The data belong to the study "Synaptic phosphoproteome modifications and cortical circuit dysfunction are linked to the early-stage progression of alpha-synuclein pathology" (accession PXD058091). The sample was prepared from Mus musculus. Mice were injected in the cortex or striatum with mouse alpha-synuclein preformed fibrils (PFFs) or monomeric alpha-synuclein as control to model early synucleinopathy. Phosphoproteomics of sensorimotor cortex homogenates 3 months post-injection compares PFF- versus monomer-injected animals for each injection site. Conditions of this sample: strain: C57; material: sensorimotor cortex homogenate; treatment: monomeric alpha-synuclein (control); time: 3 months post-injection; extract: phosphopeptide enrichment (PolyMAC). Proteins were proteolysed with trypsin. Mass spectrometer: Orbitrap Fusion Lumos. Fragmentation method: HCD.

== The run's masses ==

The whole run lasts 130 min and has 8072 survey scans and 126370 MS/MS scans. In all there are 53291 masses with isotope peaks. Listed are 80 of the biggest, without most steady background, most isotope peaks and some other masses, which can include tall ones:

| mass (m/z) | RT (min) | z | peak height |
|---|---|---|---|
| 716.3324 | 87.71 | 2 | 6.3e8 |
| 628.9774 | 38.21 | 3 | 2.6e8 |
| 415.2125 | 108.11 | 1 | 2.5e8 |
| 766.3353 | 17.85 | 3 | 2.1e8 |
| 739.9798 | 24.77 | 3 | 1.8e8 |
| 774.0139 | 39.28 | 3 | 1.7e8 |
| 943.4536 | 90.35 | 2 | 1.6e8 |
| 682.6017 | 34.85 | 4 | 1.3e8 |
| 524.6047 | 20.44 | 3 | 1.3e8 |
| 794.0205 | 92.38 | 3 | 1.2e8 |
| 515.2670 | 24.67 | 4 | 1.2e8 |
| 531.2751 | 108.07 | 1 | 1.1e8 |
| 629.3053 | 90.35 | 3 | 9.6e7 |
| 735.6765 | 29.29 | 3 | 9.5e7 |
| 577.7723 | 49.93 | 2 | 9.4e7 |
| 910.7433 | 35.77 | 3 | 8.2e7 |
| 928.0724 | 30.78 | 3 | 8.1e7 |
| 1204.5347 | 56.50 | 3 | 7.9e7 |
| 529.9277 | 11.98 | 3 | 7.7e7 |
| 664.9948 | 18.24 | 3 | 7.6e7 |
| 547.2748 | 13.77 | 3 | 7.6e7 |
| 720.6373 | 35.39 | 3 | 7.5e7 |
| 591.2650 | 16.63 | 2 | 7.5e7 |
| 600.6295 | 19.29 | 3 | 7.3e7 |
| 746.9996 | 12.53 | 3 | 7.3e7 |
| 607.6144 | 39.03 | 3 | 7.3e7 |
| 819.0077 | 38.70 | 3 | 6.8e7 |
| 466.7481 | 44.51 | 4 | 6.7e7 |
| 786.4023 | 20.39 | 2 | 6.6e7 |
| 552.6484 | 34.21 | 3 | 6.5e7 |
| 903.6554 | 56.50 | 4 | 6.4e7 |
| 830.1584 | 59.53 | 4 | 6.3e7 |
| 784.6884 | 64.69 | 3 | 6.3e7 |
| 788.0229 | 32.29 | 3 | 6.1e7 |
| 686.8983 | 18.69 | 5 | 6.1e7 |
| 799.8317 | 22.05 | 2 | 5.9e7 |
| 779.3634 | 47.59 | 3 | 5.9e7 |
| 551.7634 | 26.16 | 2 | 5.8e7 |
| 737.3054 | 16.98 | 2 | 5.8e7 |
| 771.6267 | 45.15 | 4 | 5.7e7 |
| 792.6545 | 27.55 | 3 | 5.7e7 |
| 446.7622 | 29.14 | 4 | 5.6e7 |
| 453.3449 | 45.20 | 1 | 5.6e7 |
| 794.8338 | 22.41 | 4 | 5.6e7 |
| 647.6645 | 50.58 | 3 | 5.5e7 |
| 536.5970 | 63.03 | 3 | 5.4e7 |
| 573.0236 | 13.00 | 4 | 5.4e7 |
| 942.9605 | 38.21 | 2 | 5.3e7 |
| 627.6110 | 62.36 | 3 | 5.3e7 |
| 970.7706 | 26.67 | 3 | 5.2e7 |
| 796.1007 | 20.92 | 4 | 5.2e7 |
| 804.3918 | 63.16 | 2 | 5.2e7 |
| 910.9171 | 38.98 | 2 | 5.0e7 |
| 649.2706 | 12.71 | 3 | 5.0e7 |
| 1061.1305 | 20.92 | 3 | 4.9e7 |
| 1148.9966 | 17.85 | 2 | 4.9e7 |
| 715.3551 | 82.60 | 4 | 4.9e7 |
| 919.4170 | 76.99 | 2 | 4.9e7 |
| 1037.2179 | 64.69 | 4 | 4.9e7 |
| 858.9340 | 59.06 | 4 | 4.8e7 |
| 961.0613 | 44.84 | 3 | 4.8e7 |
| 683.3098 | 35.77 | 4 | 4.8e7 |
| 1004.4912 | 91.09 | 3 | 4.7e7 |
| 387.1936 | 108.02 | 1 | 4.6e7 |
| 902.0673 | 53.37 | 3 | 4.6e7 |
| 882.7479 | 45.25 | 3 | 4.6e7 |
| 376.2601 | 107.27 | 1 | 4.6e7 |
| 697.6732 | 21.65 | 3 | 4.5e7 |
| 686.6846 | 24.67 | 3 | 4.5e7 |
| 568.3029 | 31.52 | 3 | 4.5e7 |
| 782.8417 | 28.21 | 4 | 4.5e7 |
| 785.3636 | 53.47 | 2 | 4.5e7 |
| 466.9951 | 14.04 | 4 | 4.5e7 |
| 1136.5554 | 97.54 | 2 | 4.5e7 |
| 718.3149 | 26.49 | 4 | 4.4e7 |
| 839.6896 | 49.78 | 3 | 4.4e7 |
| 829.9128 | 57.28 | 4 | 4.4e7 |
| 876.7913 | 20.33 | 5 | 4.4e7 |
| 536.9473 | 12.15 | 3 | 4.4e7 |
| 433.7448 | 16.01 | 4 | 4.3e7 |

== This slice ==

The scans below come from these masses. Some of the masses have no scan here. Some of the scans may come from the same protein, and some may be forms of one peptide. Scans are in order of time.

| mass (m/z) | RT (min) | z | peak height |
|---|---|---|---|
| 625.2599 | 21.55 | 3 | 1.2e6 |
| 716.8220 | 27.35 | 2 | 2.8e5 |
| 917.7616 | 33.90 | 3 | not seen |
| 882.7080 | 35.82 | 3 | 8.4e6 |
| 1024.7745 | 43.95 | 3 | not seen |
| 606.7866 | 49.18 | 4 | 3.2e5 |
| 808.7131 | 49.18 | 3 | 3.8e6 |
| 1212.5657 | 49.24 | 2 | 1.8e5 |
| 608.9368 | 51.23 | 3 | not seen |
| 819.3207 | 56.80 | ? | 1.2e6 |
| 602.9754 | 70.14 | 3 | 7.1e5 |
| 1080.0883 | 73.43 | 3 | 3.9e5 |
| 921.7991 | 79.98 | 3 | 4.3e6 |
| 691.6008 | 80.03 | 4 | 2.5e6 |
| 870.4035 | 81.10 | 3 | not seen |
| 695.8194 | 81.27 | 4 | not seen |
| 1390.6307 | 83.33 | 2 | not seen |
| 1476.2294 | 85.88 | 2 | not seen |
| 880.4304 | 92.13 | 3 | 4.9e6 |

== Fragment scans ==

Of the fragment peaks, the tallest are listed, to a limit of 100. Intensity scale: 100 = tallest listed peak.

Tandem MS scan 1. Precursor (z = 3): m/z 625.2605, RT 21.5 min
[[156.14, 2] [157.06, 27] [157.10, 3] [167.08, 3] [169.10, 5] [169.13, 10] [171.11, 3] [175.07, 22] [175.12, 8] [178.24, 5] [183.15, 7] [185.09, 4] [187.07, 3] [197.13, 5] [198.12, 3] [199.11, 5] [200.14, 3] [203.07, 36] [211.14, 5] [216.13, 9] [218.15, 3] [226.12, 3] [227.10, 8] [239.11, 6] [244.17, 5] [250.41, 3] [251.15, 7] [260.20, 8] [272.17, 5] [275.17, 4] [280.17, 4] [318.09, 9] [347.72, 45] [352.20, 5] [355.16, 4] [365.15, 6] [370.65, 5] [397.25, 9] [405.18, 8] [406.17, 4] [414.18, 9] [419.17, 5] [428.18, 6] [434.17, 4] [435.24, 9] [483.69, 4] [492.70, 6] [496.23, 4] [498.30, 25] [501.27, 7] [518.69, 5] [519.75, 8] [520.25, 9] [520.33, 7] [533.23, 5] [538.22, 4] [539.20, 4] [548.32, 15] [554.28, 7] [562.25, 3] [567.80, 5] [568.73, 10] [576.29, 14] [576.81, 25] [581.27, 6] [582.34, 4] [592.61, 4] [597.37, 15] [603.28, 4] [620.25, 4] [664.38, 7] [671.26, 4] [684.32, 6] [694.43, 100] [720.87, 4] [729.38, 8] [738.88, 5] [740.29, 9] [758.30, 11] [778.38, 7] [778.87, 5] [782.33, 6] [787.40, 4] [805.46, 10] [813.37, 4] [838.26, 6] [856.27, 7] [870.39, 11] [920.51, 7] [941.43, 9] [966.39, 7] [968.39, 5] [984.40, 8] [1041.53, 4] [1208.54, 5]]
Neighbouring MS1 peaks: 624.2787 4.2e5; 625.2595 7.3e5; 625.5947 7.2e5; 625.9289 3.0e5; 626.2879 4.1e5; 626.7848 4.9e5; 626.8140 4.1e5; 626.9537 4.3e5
Fragment ions:
ion	m/z
y2	260.20
y3	397.25
y4	498.30
y5	597.37
y6	694.43
y6++	347.72
y8	920.51
b2	203.07
b3	318.09
b5	533.23
b6	620.25
y7-H2O	805.46
b8-H3PO4	856.27
a2	175.07
internal THL	352.20
internal PVTH	435.24
internal PVTHL	548.32
Best candidate: SDDSKSS(+79.97)S(+79.97)PEPVTHLK
Reliability: 45%
Other contenders: SDDSKS(+79.97)SS(+79.97)PEPVTHLK (prob. 25%); SDDS(+79.97)KSSS(+79.97)PEPVTHLK (prob. 10%); SDDSKS(+79.97)S(+79.97)SPEPVTHLK (prob. 10%)
Source protein: Rho GTPase-activating protein 1 (Arhgap1, Q5FWK3)

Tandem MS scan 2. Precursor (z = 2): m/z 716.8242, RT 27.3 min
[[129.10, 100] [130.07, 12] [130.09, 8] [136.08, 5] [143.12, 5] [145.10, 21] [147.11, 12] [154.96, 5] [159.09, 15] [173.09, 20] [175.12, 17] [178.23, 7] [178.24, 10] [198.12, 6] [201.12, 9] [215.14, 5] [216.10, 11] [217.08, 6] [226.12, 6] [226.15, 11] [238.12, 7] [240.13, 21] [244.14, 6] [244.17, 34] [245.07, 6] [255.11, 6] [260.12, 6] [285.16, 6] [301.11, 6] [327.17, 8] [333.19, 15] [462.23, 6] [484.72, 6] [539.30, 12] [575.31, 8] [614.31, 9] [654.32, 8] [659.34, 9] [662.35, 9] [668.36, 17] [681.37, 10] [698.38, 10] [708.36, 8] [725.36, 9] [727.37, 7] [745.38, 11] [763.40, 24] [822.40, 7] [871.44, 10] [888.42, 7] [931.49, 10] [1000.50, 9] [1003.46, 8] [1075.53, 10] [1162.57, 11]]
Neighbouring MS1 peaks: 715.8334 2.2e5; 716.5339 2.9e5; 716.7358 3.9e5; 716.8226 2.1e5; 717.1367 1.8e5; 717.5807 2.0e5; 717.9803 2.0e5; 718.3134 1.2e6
Fragment ions:
ion	m/z
y1	175.12
y3	333.19
y4	462.23
y5	575.31
y6	662.35
y7	763.40
b2	173.09
b3	260.12
y7-H2O	745.38
y9-H3PO4	931.49
y12-H3PO4	1162.57
a2	145.10
internal ASG	216.10
Best candidate: TASGSS(+79.97)VTSLEGTR
Reliability: 85%
Other contenders: TASGS(+79.97)SVTSLEGTR (prob. 10%)
Source protein: Protein NDRG1 (Ndrg1, Q62433)

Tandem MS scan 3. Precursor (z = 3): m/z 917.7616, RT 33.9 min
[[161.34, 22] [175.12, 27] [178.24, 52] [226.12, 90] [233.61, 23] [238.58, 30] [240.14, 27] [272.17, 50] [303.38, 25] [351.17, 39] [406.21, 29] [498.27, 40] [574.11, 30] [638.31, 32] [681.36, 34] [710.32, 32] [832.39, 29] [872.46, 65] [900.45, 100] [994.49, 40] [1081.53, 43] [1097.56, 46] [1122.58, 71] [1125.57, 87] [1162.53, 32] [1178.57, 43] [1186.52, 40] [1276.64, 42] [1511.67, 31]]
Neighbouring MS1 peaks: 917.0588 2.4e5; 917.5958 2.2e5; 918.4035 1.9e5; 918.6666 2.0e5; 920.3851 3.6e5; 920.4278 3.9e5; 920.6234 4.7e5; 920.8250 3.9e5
Fragment ions:
ion	m/z
y1	175.12
y2	272.17
y4	498.27
y9	994.49
y10	1081.53
y11	1178.57
y12++	638.31
b10	900.45
b12	1125.57
y14-H2O	1511.67
b9-H2O++	406.21
a10	872.46
a12	1097.56
internal PQ	226.12
Best candidate: RSPASSGSVAPQPSS(+79.97)PPSPAQAEPEPR
Reliability: 70%
Other contenders: RSPASSGSVAPQPS(+79.97)SPPSPAQAEPEPR (prob. 20%)
Source protein: DNA-binding protein SMUBP-2 (Ighmbp2, P40694)

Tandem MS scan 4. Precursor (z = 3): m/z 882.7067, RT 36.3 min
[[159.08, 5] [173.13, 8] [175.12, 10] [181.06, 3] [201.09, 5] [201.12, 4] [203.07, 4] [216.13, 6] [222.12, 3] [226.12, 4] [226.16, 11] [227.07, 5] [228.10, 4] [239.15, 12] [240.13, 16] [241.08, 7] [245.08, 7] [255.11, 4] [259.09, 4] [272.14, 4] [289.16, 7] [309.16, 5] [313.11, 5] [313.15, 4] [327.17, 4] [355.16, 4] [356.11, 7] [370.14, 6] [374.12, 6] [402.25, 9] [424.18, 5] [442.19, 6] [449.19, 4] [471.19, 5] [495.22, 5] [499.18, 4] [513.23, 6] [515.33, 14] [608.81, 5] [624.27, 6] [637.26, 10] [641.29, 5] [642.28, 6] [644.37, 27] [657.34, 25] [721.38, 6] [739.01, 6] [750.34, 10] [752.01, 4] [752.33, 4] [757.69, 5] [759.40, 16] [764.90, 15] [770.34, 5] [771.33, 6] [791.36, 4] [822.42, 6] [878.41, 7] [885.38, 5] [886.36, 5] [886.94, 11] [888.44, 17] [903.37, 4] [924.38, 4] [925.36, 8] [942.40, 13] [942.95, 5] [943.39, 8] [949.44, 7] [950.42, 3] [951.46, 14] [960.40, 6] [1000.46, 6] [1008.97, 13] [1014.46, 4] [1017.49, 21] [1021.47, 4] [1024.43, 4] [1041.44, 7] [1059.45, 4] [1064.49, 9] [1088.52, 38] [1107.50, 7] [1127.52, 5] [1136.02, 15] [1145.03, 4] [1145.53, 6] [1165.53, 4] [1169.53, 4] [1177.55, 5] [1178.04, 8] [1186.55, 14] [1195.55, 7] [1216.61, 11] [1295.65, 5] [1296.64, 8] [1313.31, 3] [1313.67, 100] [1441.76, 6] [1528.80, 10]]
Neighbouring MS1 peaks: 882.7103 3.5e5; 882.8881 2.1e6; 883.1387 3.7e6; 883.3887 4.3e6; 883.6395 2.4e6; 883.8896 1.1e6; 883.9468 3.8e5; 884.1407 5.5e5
Fragment ions:
ion	m/z
y1	175.12
y2	289.16
y3	449.19
y5	637.26
y6	750.34
y8	949.44
y10	1107.50
b2	201.12
y2-NH3	272.14
b20-H2O++	1024.43
a2	173.13
Best candidate: SLNPQKSGEEEDS(+79.97)GSAAQLGMC(+57.02)NR at M+1
Reliability: 50%
Other contenders: SLNPQKS(+79.97)GEEEDSGSAAQLGMC(+57.02)NR at M+1 (prob. 25%); SLNPQKSGEEEDSGS(+79.97)AAQLGMC(+57.02)NR at M+1 (prob. 5%)
Source protein: Huntingtin (Htt, P42859)

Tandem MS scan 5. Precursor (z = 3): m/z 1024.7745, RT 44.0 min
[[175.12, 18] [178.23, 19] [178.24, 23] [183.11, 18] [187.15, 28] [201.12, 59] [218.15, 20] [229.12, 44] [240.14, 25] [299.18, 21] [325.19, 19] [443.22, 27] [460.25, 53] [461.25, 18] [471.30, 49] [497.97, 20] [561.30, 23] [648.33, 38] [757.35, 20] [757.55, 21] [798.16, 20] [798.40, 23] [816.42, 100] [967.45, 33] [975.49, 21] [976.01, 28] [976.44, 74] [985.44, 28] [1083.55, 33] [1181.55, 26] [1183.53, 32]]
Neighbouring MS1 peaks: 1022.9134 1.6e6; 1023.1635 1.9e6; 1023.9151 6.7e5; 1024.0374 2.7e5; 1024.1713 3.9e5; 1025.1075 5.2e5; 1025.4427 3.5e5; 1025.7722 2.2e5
Fragment ions:
ion	m/z
y1	175.12
y4	460.25
y5	561.30
y6	648.33
y8	816.42
b2	229.12
y4-NH3	443.22
y11-H3PO4	1083.55
a2	201.12
Best candidate: EVLGQQGYIGHGGDPSS(+79.97)EPTS(+79.97)PASTPSTR
Reliability: 45%
Other contenders: EVLGQQGYIGHGGDPS(+79.97)SEPTS(+79.97)PASTPSTR (prob. 20%); EVLGQQGY(+79.97)IGHGGDPSSEPTS(+79.97)PASTPSTR (prob. 10%)
Source protein: Tripartite motif-containing protein 46 (Trim46, Q7TNM2), if the peptide is right

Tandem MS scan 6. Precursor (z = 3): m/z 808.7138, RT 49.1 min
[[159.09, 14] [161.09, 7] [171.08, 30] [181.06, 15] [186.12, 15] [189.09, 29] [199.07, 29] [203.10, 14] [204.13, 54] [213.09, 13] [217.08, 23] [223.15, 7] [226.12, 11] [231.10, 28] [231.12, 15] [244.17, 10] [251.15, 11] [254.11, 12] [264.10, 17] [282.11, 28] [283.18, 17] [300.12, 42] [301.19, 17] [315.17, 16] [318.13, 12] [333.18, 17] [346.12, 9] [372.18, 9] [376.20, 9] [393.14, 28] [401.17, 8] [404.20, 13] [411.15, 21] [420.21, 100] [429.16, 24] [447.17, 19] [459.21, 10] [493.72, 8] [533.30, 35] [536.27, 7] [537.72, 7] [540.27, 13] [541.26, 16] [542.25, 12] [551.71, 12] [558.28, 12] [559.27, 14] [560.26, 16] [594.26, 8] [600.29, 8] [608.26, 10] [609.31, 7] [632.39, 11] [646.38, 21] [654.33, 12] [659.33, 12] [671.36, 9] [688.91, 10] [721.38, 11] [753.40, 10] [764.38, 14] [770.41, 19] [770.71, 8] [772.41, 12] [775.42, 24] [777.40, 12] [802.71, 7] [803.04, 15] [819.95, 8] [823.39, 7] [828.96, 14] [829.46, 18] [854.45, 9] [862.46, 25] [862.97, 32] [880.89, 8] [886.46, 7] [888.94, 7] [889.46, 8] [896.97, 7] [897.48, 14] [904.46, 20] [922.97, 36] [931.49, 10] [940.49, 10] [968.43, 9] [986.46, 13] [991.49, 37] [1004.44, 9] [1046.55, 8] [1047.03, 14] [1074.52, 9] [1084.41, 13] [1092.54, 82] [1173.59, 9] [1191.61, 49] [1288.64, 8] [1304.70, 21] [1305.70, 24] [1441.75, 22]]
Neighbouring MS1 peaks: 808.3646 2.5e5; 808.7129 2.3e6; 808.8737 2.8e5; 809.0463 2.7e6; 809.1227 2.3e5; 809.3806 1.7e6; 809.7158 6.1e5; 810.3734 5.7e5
Fragment ions:
ion	m/z
y2	204.13
y3	333.18
y4	420.21
y5	533.30
y6	646.38
y7	775.42
y8	904.46
y9	991.49
y10	1092.54
y11	1191.61
y12	1304.70
y13	1441.75
y13++	721.38
y16++	862.46
b2	217.08
b3	318.13
b4	447.17
y2-H2O	186.12
y3-H2O	315.17
y8-H2O	886.46
y17-H3PO4++	896.97
y18-H3PO4++	940.49
b2-H2O	199.07
b3-H2O	300.12
b4-H2O	429.16
b10-H2O++	551.71
b11-H2O++	608.26
a2	189.09
parent-H2O+++	802.71
parent-NH3+++	803.04
internal TE-CO	203.10
internal TE-H2O	213.09
internal HL-CO	223.15
internal TE	231.10
internal HL	251.15
internal PGK	283.18
internal SEE	346.12
internal EEL	372.18
internal SEEL	459.21
internal PGKHLV	632.39
y16++ isotope	862.97
y12 isotope	1305.70
Best candidate: ESTESS(+79.97)PGKHLVTSEELISEGK
Reliability: 95%
Source protein: ADP-sugar pyrophosphatase (Nudt5, Q9JKX6)

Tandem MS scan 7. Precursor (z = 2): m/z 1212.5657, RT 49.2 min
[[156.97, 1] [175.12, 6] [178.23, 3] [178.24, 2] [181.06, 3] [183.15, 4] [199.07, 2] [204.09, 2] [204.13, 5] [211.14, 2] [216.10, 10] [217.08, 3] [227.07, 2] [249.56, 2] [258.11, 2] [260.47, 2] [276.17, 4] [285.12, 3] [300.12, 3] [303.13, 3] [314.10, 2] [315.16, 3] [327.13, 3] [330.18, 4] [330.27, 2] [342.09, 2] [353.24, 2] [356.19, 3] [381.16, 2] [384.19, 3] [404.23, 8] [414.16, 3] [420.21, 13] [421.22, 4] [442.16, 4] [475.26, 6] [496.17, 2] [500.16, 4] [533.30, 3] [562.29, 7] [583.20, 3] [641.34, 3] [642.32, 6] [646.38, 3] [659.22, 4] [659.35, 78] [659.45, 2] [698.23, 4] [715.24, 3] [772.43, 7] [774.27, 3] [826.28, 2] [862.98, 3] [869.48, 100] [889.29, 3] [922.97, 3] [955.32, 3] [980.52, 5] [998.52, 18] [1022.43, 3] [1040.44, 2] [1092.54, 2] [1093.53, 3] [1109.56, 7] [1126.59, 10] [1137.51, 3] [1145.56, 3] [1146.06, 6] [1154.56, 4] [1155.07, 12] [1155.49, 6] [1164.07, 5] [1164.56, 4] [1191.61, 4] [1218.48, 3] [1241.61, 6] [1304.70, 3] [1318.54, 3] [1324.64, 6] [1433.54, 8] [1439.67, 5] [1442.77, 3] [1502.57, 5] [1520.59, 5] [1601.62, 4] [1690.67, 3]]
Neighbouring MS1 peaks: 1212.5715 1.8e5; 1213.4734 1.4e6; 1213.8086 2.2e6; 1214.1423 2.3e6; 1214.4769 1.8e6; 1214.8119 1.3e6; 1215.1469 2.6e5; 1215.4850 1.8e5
Same neutral mass as scan 6, at another charge and at about the same time. The peaks in common include that scan's b2, y2, y4, y5, y6, y10, y11 and y12.
Fragment ions:
ion	m/z
y2	204.13
y4	420.21
y5	533.30
y6	646.38
y10	1092.54
y11	1191.61
y12	1304.70
b2	217.08
y3-H2O	315.16
b2-H2O	199.07
b3-H2O	300.12
Best candidate: ESTESS(+79.97)PGKHLVTSEELISEGK
Reliability: 50%
Other contenders: ESTES(+79.97)SPGKHLVTSEELISEGK (prob. 25%); EST(+79.97)ESSPGKHLVTSEELISEGK (prob. 10%)
Source protein: ADP-sugar pyrophosphatase (Nudt5, Q9JKX6)

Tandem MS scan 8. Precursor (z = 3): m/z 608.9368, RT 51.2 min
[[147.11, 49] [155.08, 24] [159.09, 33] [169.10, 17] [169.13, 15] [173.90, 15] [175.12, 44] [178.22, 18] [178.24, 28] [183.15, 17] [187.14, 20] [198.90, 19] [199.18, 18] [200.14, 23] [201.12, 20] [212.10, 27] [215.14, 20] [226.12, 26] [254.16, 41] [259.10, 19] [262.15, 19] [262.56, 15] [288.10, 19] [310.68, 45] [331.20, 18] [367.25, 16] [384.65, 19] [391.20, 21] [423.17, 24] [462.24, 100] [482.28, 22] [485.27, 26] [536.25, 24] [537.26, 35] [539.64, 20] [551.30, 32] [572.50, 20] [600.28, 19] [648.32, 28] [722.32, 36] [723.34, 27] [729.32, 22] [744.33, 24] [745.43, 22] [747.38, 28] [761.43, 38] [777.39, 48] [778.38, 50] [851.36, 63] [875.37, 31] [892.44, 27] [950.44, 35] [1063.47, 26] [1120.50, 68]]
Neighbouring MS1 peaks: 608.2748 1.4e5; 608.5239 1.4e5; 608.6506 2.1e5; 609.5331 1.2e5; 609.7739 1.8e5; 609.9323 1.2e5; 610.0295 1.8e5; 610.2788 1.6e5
Fragment ions:
ion	m/z
y1	147.11
y4	462.24
y6	722.32
y7	851.36
y8	950.44
b2	254.16
b3	367.25
b4	482.28
b7	875.37
b3-H2O++	175.12
b5-H3PO4	551.30
b7-H3PO4	777.39
Best candidate: RPLDS(+79.97)PEVEEMPSMK
Reliability: 99%
Source protein: Transcription initiation factor TFIID subunit 3 (Taf3, Q5HZG4)

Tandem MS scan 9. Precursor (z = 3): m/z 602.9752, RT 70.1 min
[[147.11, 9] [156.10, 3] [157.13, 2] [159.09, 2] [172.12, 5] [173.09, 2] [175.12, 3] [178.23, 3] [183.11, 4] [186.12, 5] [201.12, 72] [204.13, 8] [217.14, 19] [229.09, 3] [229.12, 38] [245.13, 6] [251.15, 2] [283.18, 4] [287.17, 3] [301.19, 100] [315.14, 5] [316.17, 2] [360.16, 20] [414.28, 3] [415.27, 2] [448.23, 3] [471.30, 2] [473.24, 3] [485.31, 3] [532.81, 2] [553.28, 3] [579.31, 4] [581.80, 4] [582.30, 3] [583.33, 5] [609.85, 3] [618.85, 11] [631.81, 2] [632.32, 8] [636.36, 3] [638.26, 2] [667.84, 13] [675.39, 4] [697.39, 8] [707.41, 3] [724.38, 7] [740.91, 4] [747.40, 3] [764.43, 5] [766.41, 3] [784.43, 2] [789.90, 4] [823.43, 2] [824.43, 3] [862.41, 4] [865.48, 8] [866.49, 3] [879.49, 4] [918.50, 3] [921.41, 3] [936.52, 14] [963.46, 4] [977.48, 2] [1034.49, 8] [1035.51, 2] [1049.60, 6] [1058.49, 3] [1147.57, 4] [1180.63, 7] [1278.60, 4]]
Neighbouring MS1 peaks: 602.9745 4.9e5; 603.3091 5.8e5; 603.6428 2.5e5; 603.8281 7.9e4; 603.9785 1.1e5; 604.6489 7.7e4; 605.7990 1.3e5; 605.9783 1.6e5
Fragment ions:
ion	m/z
y1	147.11
y2	204.13
y3	301.19
y4	414.28
y5	485.31
y7	697.39
y9	977.48
y10++	553.28
y11++	581.80
y12++	632.32
y13++	667.84
y14++	724.38
y15++	789.90
b2	229.12
b3	360.16
b4	473.24
y2-H2O	186.12
y3-H2O	283.18
y8-H3PO4	766.41
y9-H3PO4	879.49
y11-H3PO4++	532.81
y12-H3PO4++	583.33
y13-H3PO4++	618.85
y14-H3PO4++	675.39
y15-H3PO4++	740.91
a2	201.12
internal AT	173.09
internal IM-CO	217.14
internal IM	245.13
internal TGK	287.17
internal MLA	316.17
Best candidate: DIMLATGKLS(+79.97)PDAIPGK
Reliability: 99%
Source protein: Fatty acid synthase (Fasn, P19096)

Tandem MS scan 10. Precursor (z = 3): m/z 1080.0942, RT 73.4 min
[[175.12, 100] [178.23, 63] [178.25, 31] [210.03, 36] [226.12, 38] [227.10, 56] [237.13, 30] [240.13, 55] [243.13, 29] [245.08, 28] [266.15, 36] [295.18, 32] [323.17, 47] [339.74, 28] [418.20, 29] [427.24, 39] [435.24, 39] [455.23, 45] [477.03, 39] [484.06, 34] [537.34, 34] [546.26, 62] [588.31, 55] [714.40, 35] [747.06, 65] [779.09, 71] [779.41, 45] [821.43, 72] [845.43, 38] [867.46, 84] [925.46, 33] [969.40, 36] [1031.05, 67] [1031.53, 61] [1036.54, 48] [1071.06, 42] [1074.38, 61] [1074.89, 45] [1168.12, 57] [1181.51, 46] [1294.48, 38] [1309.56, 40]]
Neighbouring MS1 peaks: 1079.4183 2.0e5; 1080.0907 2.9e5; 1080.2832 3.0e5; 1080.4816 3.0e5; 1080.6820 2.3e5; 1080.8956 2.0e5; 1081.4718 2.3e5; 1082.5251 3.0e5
Fragment ions: no ion series assigned
Best candidate: no confident match

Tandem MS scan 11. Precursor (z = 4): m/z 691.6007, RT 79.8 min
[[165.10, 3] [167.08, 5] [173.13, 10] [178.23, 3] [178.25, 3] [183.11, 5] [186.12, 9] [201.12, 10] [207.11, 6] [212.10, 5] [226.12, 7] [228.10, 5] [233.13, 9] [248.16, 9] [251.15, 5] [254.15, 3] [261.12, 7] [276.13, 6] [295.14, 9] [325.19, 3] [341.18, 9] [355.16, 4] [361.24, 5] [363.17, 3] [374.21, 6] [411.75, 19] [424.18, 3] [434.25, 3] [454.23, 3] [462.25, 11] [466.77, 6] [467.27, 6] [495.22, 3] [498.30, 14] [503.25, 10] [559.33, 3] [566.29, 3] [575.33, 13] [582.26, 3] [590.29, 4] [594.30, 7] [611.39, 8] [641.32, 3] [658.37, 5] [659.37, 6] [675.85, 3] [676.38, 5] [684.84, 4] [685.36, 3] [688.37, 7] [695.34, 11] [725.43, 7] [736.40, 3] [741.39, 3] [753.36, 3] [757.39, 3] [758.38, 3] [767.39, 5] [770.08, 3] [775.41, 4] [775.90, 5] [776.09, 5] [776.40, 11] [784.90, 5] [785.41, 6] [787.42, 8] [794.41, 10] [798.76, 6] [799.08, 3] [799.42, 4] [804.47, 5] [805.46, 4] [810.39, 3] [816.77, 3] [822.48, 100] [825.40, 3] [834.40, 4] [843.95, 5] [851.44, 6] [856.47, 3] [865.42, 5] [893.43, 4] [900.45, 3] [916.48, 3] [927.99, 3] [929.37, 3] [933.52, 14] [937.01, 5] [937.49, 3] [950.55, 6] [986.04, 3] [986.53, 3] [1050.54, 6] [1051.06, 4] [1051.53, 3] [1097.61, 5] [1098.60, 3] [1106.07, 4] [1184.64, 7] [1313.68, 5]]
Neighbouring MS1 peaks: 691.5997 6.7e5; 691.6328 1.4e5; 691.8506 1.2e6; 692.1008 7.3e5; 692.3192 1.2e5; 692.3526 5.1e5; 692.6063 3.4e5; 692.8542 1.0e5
Fragment ions:
ion	m/z
y2	248.16
y3	361.24
y4	498.30
y5	611.39
y6	725.43
y7	822.48
y7++	411.75
y8	950.55
y9	1097.61
y10	1184.64
y11	1313.68
y14++	843.95
y17++	986.04
b2	201.12
y7-H2O	804.47
y7-NH3	805.46
y8-NH3	933.52
y8-H2O++	466.77
y8-NH3++	467.27
y16-NH3++	927.99
y19-NH3++	1106.07
b2-H2O	183.11
b3-H2O	254.15
b4-H3PO4	341.18
b6-H3PO4	566.29
b7-H3PO4	695.34
b8-H3PO4	794.41
b14-H3PO4++	741.39
b15-H3PO4++	784.90
a2	173.13
internal GK	186.12
internal PN	212.10
internal PQ	226.12
internal PY-CO	233.13
internal LH	251.15
internal PY	261.12
internal FQ	276.13
internal PNL	325.19
internal PQE	355.16
internal SFQ	363.17
internal PYL	374.21
internal PQEV	454.23
internal PNLH	462.25
internal PYLE	503.25
internal PNLHI	575.33
internal PYLES	590.29
internal PNLHIT	676.38
b15-H3PO4++ isotope	785.41
Best candidate: LSAS(+79.97)PQEVGKPYLESFQPNLHITK
Reliability: 95%
Source protein: Reticulon-4 (Rtn4, Q99P72)

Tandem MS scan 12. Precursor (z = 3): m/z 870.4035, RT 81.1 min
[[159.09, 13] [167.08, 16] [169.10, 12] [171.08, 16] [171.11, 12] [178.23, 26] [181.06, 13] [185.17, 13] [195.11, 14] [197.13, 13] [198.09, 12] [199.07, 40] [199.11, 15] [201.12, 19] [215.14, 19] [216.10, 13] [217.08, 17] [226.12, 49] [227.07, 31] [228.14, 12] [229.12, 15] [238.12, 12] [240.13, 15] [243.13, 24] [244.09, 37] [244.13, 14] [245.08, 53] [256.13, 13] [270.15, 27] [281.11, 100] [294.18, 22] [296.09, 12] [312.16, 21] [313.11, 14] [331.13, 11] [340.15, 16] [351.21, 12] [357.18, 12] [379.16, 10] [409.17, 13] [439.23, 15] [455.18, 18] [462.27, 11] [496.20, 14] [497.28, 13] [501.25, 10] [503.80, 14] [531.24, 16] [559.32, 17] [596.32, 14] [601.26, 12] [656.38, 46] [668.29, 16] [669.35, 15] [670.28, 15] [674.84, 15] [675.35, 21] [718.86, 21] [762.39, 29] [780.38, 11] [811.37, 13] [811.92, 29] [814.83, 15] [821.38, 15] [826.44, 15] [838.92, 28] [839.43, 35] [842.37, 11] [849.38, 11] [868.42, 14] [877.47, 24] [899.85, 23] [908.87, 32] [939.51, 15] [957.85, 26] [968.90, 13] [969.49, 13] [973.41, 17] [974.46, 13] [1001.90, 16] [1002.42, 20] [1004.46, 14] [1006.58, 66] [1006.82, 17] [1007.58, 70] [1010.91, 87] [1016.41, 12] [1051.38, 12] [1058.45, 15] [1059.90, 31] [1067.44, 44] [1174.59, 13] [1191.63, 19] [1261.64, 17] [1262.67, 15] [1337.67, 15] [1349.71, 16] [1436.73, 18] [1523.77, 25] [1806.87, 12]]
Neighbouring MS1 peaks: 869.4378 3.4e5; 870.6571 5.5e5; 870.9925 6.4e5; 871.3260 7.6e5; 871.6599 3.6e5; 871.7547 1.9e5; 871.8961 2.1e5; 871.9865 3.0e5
Fragment ions:
ion	m/z
y2	294.18
y4	462.27
y5	559.32
y6	656.38
y9	1006.58
y9++	503.80
b2	245.08
b2-H2O	227.07
b3-H2O	340.15
b4-H2O	455.18
a2	217.08
y9 isotope	1007.58
Best candidate: EDIDQSSLVSSSADS(+79.97)PPRPPPAFK at M+2
Reliability: 60%
Other contenders: EDIDQSSLVS(+79.97)SSADSPPRPPPAFK at M+2 (prob. 5%); EDIDQS(+79.97)SLVSSSADSPPRPPPAFK at M+2 (prob. 5%); EDIDQSS(+79.97)LVSSSADSPPRPPPAFK at M+2 (prob. 5%)
Source protein: Reticulon-4 (Rtn4, Q99P72), if the peptide is right

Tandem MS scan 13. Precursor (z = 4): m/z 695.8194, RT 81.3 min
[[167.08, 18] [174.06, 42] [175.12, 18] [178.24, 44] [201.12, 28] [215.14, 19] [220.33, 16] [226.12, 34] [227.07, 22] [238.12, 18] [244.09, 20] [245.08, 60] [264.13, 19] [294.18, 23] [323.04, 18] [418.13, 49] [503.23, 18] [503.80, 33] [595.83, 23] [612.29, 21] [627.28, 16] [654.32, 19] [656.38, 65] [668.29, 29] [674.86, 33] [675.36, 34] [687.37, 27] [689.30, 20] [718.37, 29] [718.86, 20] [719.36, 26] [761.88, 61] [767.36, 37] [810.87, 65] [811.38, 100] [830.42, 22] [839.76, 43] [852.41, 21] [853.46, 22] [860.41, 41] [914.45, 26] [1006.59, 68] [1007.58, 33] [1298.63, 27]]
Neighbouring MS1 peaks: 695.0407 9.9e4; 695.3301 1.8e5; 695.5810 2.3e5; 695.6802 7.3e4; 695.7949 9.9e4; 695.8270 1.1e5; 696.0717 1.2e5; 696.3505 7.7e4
Fragment ions:
ion	m/z
y2	294.18
y6	656.38
y9	1006.59
y9++	503.80
y14++	767.36
y15++	810.87
y16++	860.41
b1	174.06
b3	418.13
y11-H3PO4++	595.83
y13-H3PO4++	674.86
y14-H3PO4++	718.37
y15-H3PO4++	761.88
y13-H3PO4++ isotope	675.36
Best candidate: (+42.01)-MEDIDQSSLVSSSADS(+79.97)PPRPPPAFK
Reliability: 85%
Source protein: Reticulon-4 (Rtn4, Q99P72)

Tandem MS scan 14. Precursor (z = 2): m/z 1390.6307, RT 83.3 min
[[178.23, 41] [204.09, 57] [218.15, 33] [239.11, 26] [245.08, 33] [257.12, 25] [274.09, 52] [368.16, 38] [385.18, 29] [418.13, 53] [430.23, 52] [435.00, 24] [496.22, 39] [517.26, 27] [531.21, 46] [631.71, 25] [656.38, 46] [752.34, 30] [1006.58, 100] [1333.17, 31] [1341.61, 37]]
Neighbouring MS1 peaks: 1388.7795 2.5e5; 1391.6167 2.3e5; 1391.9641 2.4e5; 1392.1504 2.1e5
Fragment ions:
ion	m/z
y6	656.38
y9	1006.58
b3	418.13
b4	531.21
Best candidate: (+42.01)-MEDIDQSSLVSSSADS(+79.97)PPRPPPAFK
Reliability: 50%
Source protein: Reticulon-4 (Rtn4, Q99P72), if the peptide is right

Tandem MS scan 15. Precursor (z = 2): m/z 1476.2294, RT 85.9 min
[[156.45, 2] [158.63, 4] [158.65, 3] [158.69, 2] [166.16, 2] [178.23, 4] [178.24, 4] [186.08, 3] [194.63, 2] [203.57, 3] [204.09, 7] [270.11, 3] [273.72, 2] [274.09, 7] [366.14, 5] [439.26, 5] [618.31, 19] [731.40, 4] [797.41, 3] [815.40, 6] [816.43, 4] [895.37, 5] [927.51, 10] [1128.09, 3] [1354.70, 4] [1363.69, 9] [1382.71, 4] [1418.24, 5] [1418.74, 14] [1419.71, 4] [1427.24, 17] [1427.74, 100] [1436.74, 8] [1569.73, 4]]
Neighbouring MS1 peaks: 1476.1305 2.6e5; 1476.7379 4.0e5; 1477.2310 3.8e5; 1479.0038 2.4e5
Fragment ions:
ion	m/z
y6	618.31
y7	731.40
y9	927.51
y14	1382.71
b8	895.37
b14	1569.73
b4-H3PO4	439.26
b8-H3PO4	797.41
parent-H3PO4++	1427.24
Best candidate: RRGS(+79.97)GSVDETLFALPAASEPVIPSSAEK
Reliability: 30%
Other contenders: RRGSGS(+79.97)VDETLFALPAASEPVIPSSAEK (prob. 25%); RRGSGSVDET(+79.97)LFALPAASEPVIPSSAEK (prob. 5%)
Source protein: Reticulon-4 (Rtn4, Q99P72), if the peptide is right

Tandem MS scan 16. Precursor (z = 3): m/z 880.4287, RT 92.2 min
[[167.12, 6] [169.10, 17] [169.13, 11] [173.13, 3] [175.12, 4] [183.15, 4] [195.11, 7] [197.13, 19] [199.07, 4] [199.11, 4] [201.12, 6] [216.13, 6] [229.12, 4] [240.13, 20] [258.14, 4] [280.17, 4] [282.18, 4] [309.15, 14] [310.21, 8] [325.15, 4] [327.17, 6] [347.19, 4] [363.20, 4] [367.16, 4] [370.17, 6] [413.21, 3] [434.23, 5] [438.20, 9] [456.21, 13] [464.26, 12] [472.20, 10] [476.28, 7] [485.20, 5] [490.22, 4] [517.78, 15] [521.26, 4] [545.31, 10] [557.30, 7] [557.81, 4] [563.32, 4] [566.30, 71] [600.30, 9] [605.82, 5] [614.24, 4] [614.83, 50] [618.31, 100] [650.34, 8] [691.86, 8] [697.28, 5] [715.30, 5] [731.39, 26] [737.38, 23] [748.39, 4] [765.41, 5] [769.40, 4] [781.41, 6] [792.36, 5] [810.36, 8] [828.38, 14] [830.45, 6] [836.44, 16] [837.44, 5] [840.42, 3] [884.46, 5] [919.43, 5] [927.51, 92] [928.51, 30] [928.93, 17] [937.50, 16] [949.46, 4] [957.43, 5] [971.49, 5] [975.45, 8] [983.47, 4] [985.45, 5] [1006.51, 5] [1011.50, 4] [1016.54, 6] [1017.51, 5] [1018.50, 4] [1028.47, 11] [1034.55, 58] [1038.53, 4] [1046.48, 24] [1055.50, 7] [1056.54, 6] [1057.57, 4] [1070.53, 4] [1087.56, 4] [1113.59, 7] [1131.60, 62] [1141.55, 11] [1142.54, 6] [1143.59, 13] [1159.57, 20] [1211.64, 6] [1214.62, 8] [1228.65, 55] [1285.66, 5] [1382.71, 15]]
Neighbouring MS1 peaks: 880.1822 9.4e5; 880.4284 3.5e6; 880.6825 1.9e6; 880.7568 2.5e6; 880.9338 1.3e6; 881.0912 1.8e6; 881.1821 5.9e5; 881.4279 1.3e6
Fragment ions:
ion	m/z
y3	347.19
y4	434.23
y5	521.26
y6	618.31
y7	731.39
y8	830.45
y9	927.51
y9++	464.26
y10	1056.54
y11	1143.59
y12	1214.62
y13	1285.66
y14	1382.71
y14++	691.86
y15++	748.39
y2-H2O	258.14
y6-H2O	600.30
y10-H2O	1038.53
b5-H3PO4	370.17
b6-H3PO4	485.20
b7-H3PO4	614.24
b8-H3PO4	715.30
b9-H3PO4	828.38
b10-H3PO4	975.45
b11-H3PO4	1046.48
b12-H3PO4	1159.57
internal PAA	240.13
internal ALP	282.18
internal PVI	310.21
internal PAAS	327.17
internal PAASE	456.21
internal PSSAE	472.20
Best candidate: GSGS(+79.97)VDETLFALPAASEPVIPSSAEK
Reliability: 50%
Other contenders: GSGSVDET(+79.97)LFALPAASEPVIPSSAEK (prob. 20%); GS(+79.97)GSVDETLFALPAASEPVIPSSAEK (prob. 20%)
Source protein: Reticulon-4 (Rtn4, Q99P72)

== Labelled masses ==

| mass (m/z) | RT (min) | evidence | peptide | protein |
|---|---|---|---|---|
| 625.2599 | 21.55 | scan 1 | SDDSKSS(+79.97)S(+79.97)PEPVTHLK (site uncertain) | Arhgap1 |
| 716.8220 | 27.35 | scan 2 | TASGSS(+79.97)VTSLEGTR (site uncertain) | Ndrg1 |
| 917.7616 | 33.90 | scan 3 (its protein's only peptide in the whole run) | RSPASSGSVAPQPSS(+79.97)PPSPAQAEPEPR (site uncertain) | Ighmbp2 (rests on one peptide) |
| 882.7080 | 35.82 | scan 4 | SLNPQKSGEEEDS(+79.97)GSAAQLGMC(+57.02)NR at M+1 (site uncertain) | Htt |
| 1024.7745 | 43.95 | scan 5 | EVLGQQGYIGHGGDPSS(+79.97)EPTS(+79.97)PASTPSTR (only a guess) | Trim46, if the peptide is right |
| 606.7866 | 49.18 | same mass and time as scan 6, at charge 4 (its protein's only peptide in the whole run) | ESTESS(+79.97)PGKHLVTSEELISEGK | Nudt5 (rests on one peptide) |
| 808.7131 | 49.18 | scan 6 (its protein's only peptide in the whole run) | ESTESS(+79.97)PGKHLVTSEELISEGK | Nudt5 (rests on one peptide) |
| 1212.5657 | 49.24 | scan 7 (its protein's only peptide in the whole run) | ESTESS(+79.97)PGKHLVTSEELISEGK (site uncertain) | Nudt5 (rests on one peptide) |
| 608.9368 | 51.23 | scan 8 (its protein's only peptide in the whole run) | RPLDS(+79.97)PEVEEMPSMK | Taf3 (rests on one peptide) |
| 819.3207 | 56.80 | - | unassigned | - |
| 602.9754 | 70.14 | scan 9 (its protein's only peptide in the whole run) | DIMLATGKLS(+79.97)PDAIPGK | Fasn (rests on one peptide) |
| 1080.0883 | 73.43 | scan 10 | unassigned | - |
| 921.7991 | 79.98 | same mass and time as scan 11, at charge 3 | LSAS(+79.97)PQEVGKPYLESFQPNLHITK | Rtn4 |
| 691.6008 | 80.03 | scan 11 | LSAS(+79.97)PQEVGKPYLESFQPNLHITK | Rtn4 |
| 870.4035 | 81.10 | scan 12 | EDIDQSSLVSSSADS(+79.97)PPRPPPAFK at M+2 (uncertain) | Rtn4, if the peptide is right |
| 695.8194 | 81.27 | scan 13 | (+42.01)-MEDIDQSSLVSSSADS(+79.97)PPRPPPAFK | Rtn4 |
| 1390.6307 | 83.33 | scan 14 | (+42.01)-MEDIDQSSLVSSSADS(+79.97)PPRPPPAFK (only a guess) | Rtn4, if the peptide is right |
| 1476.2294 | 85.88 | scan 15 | RRGS(+79.97)GSVDETLFALPAASEPVIPSSAEK (only a guess) | Rtn4, if the peptide is right |
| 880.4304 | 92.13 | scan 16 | GSGS(+79.97)VDETLFALPAASEPVIPSSAEK (site uncertain) | Rtn4 |

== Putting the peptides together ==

- Scans 11, 13 and 16: 3 peptides of Reticulon-4 (Rtn4, Q99P72). These scans cover residues 1-25, 164-189 and 765-788 of its 1162 residues. Scans 12, 14 and 15 may belong here too.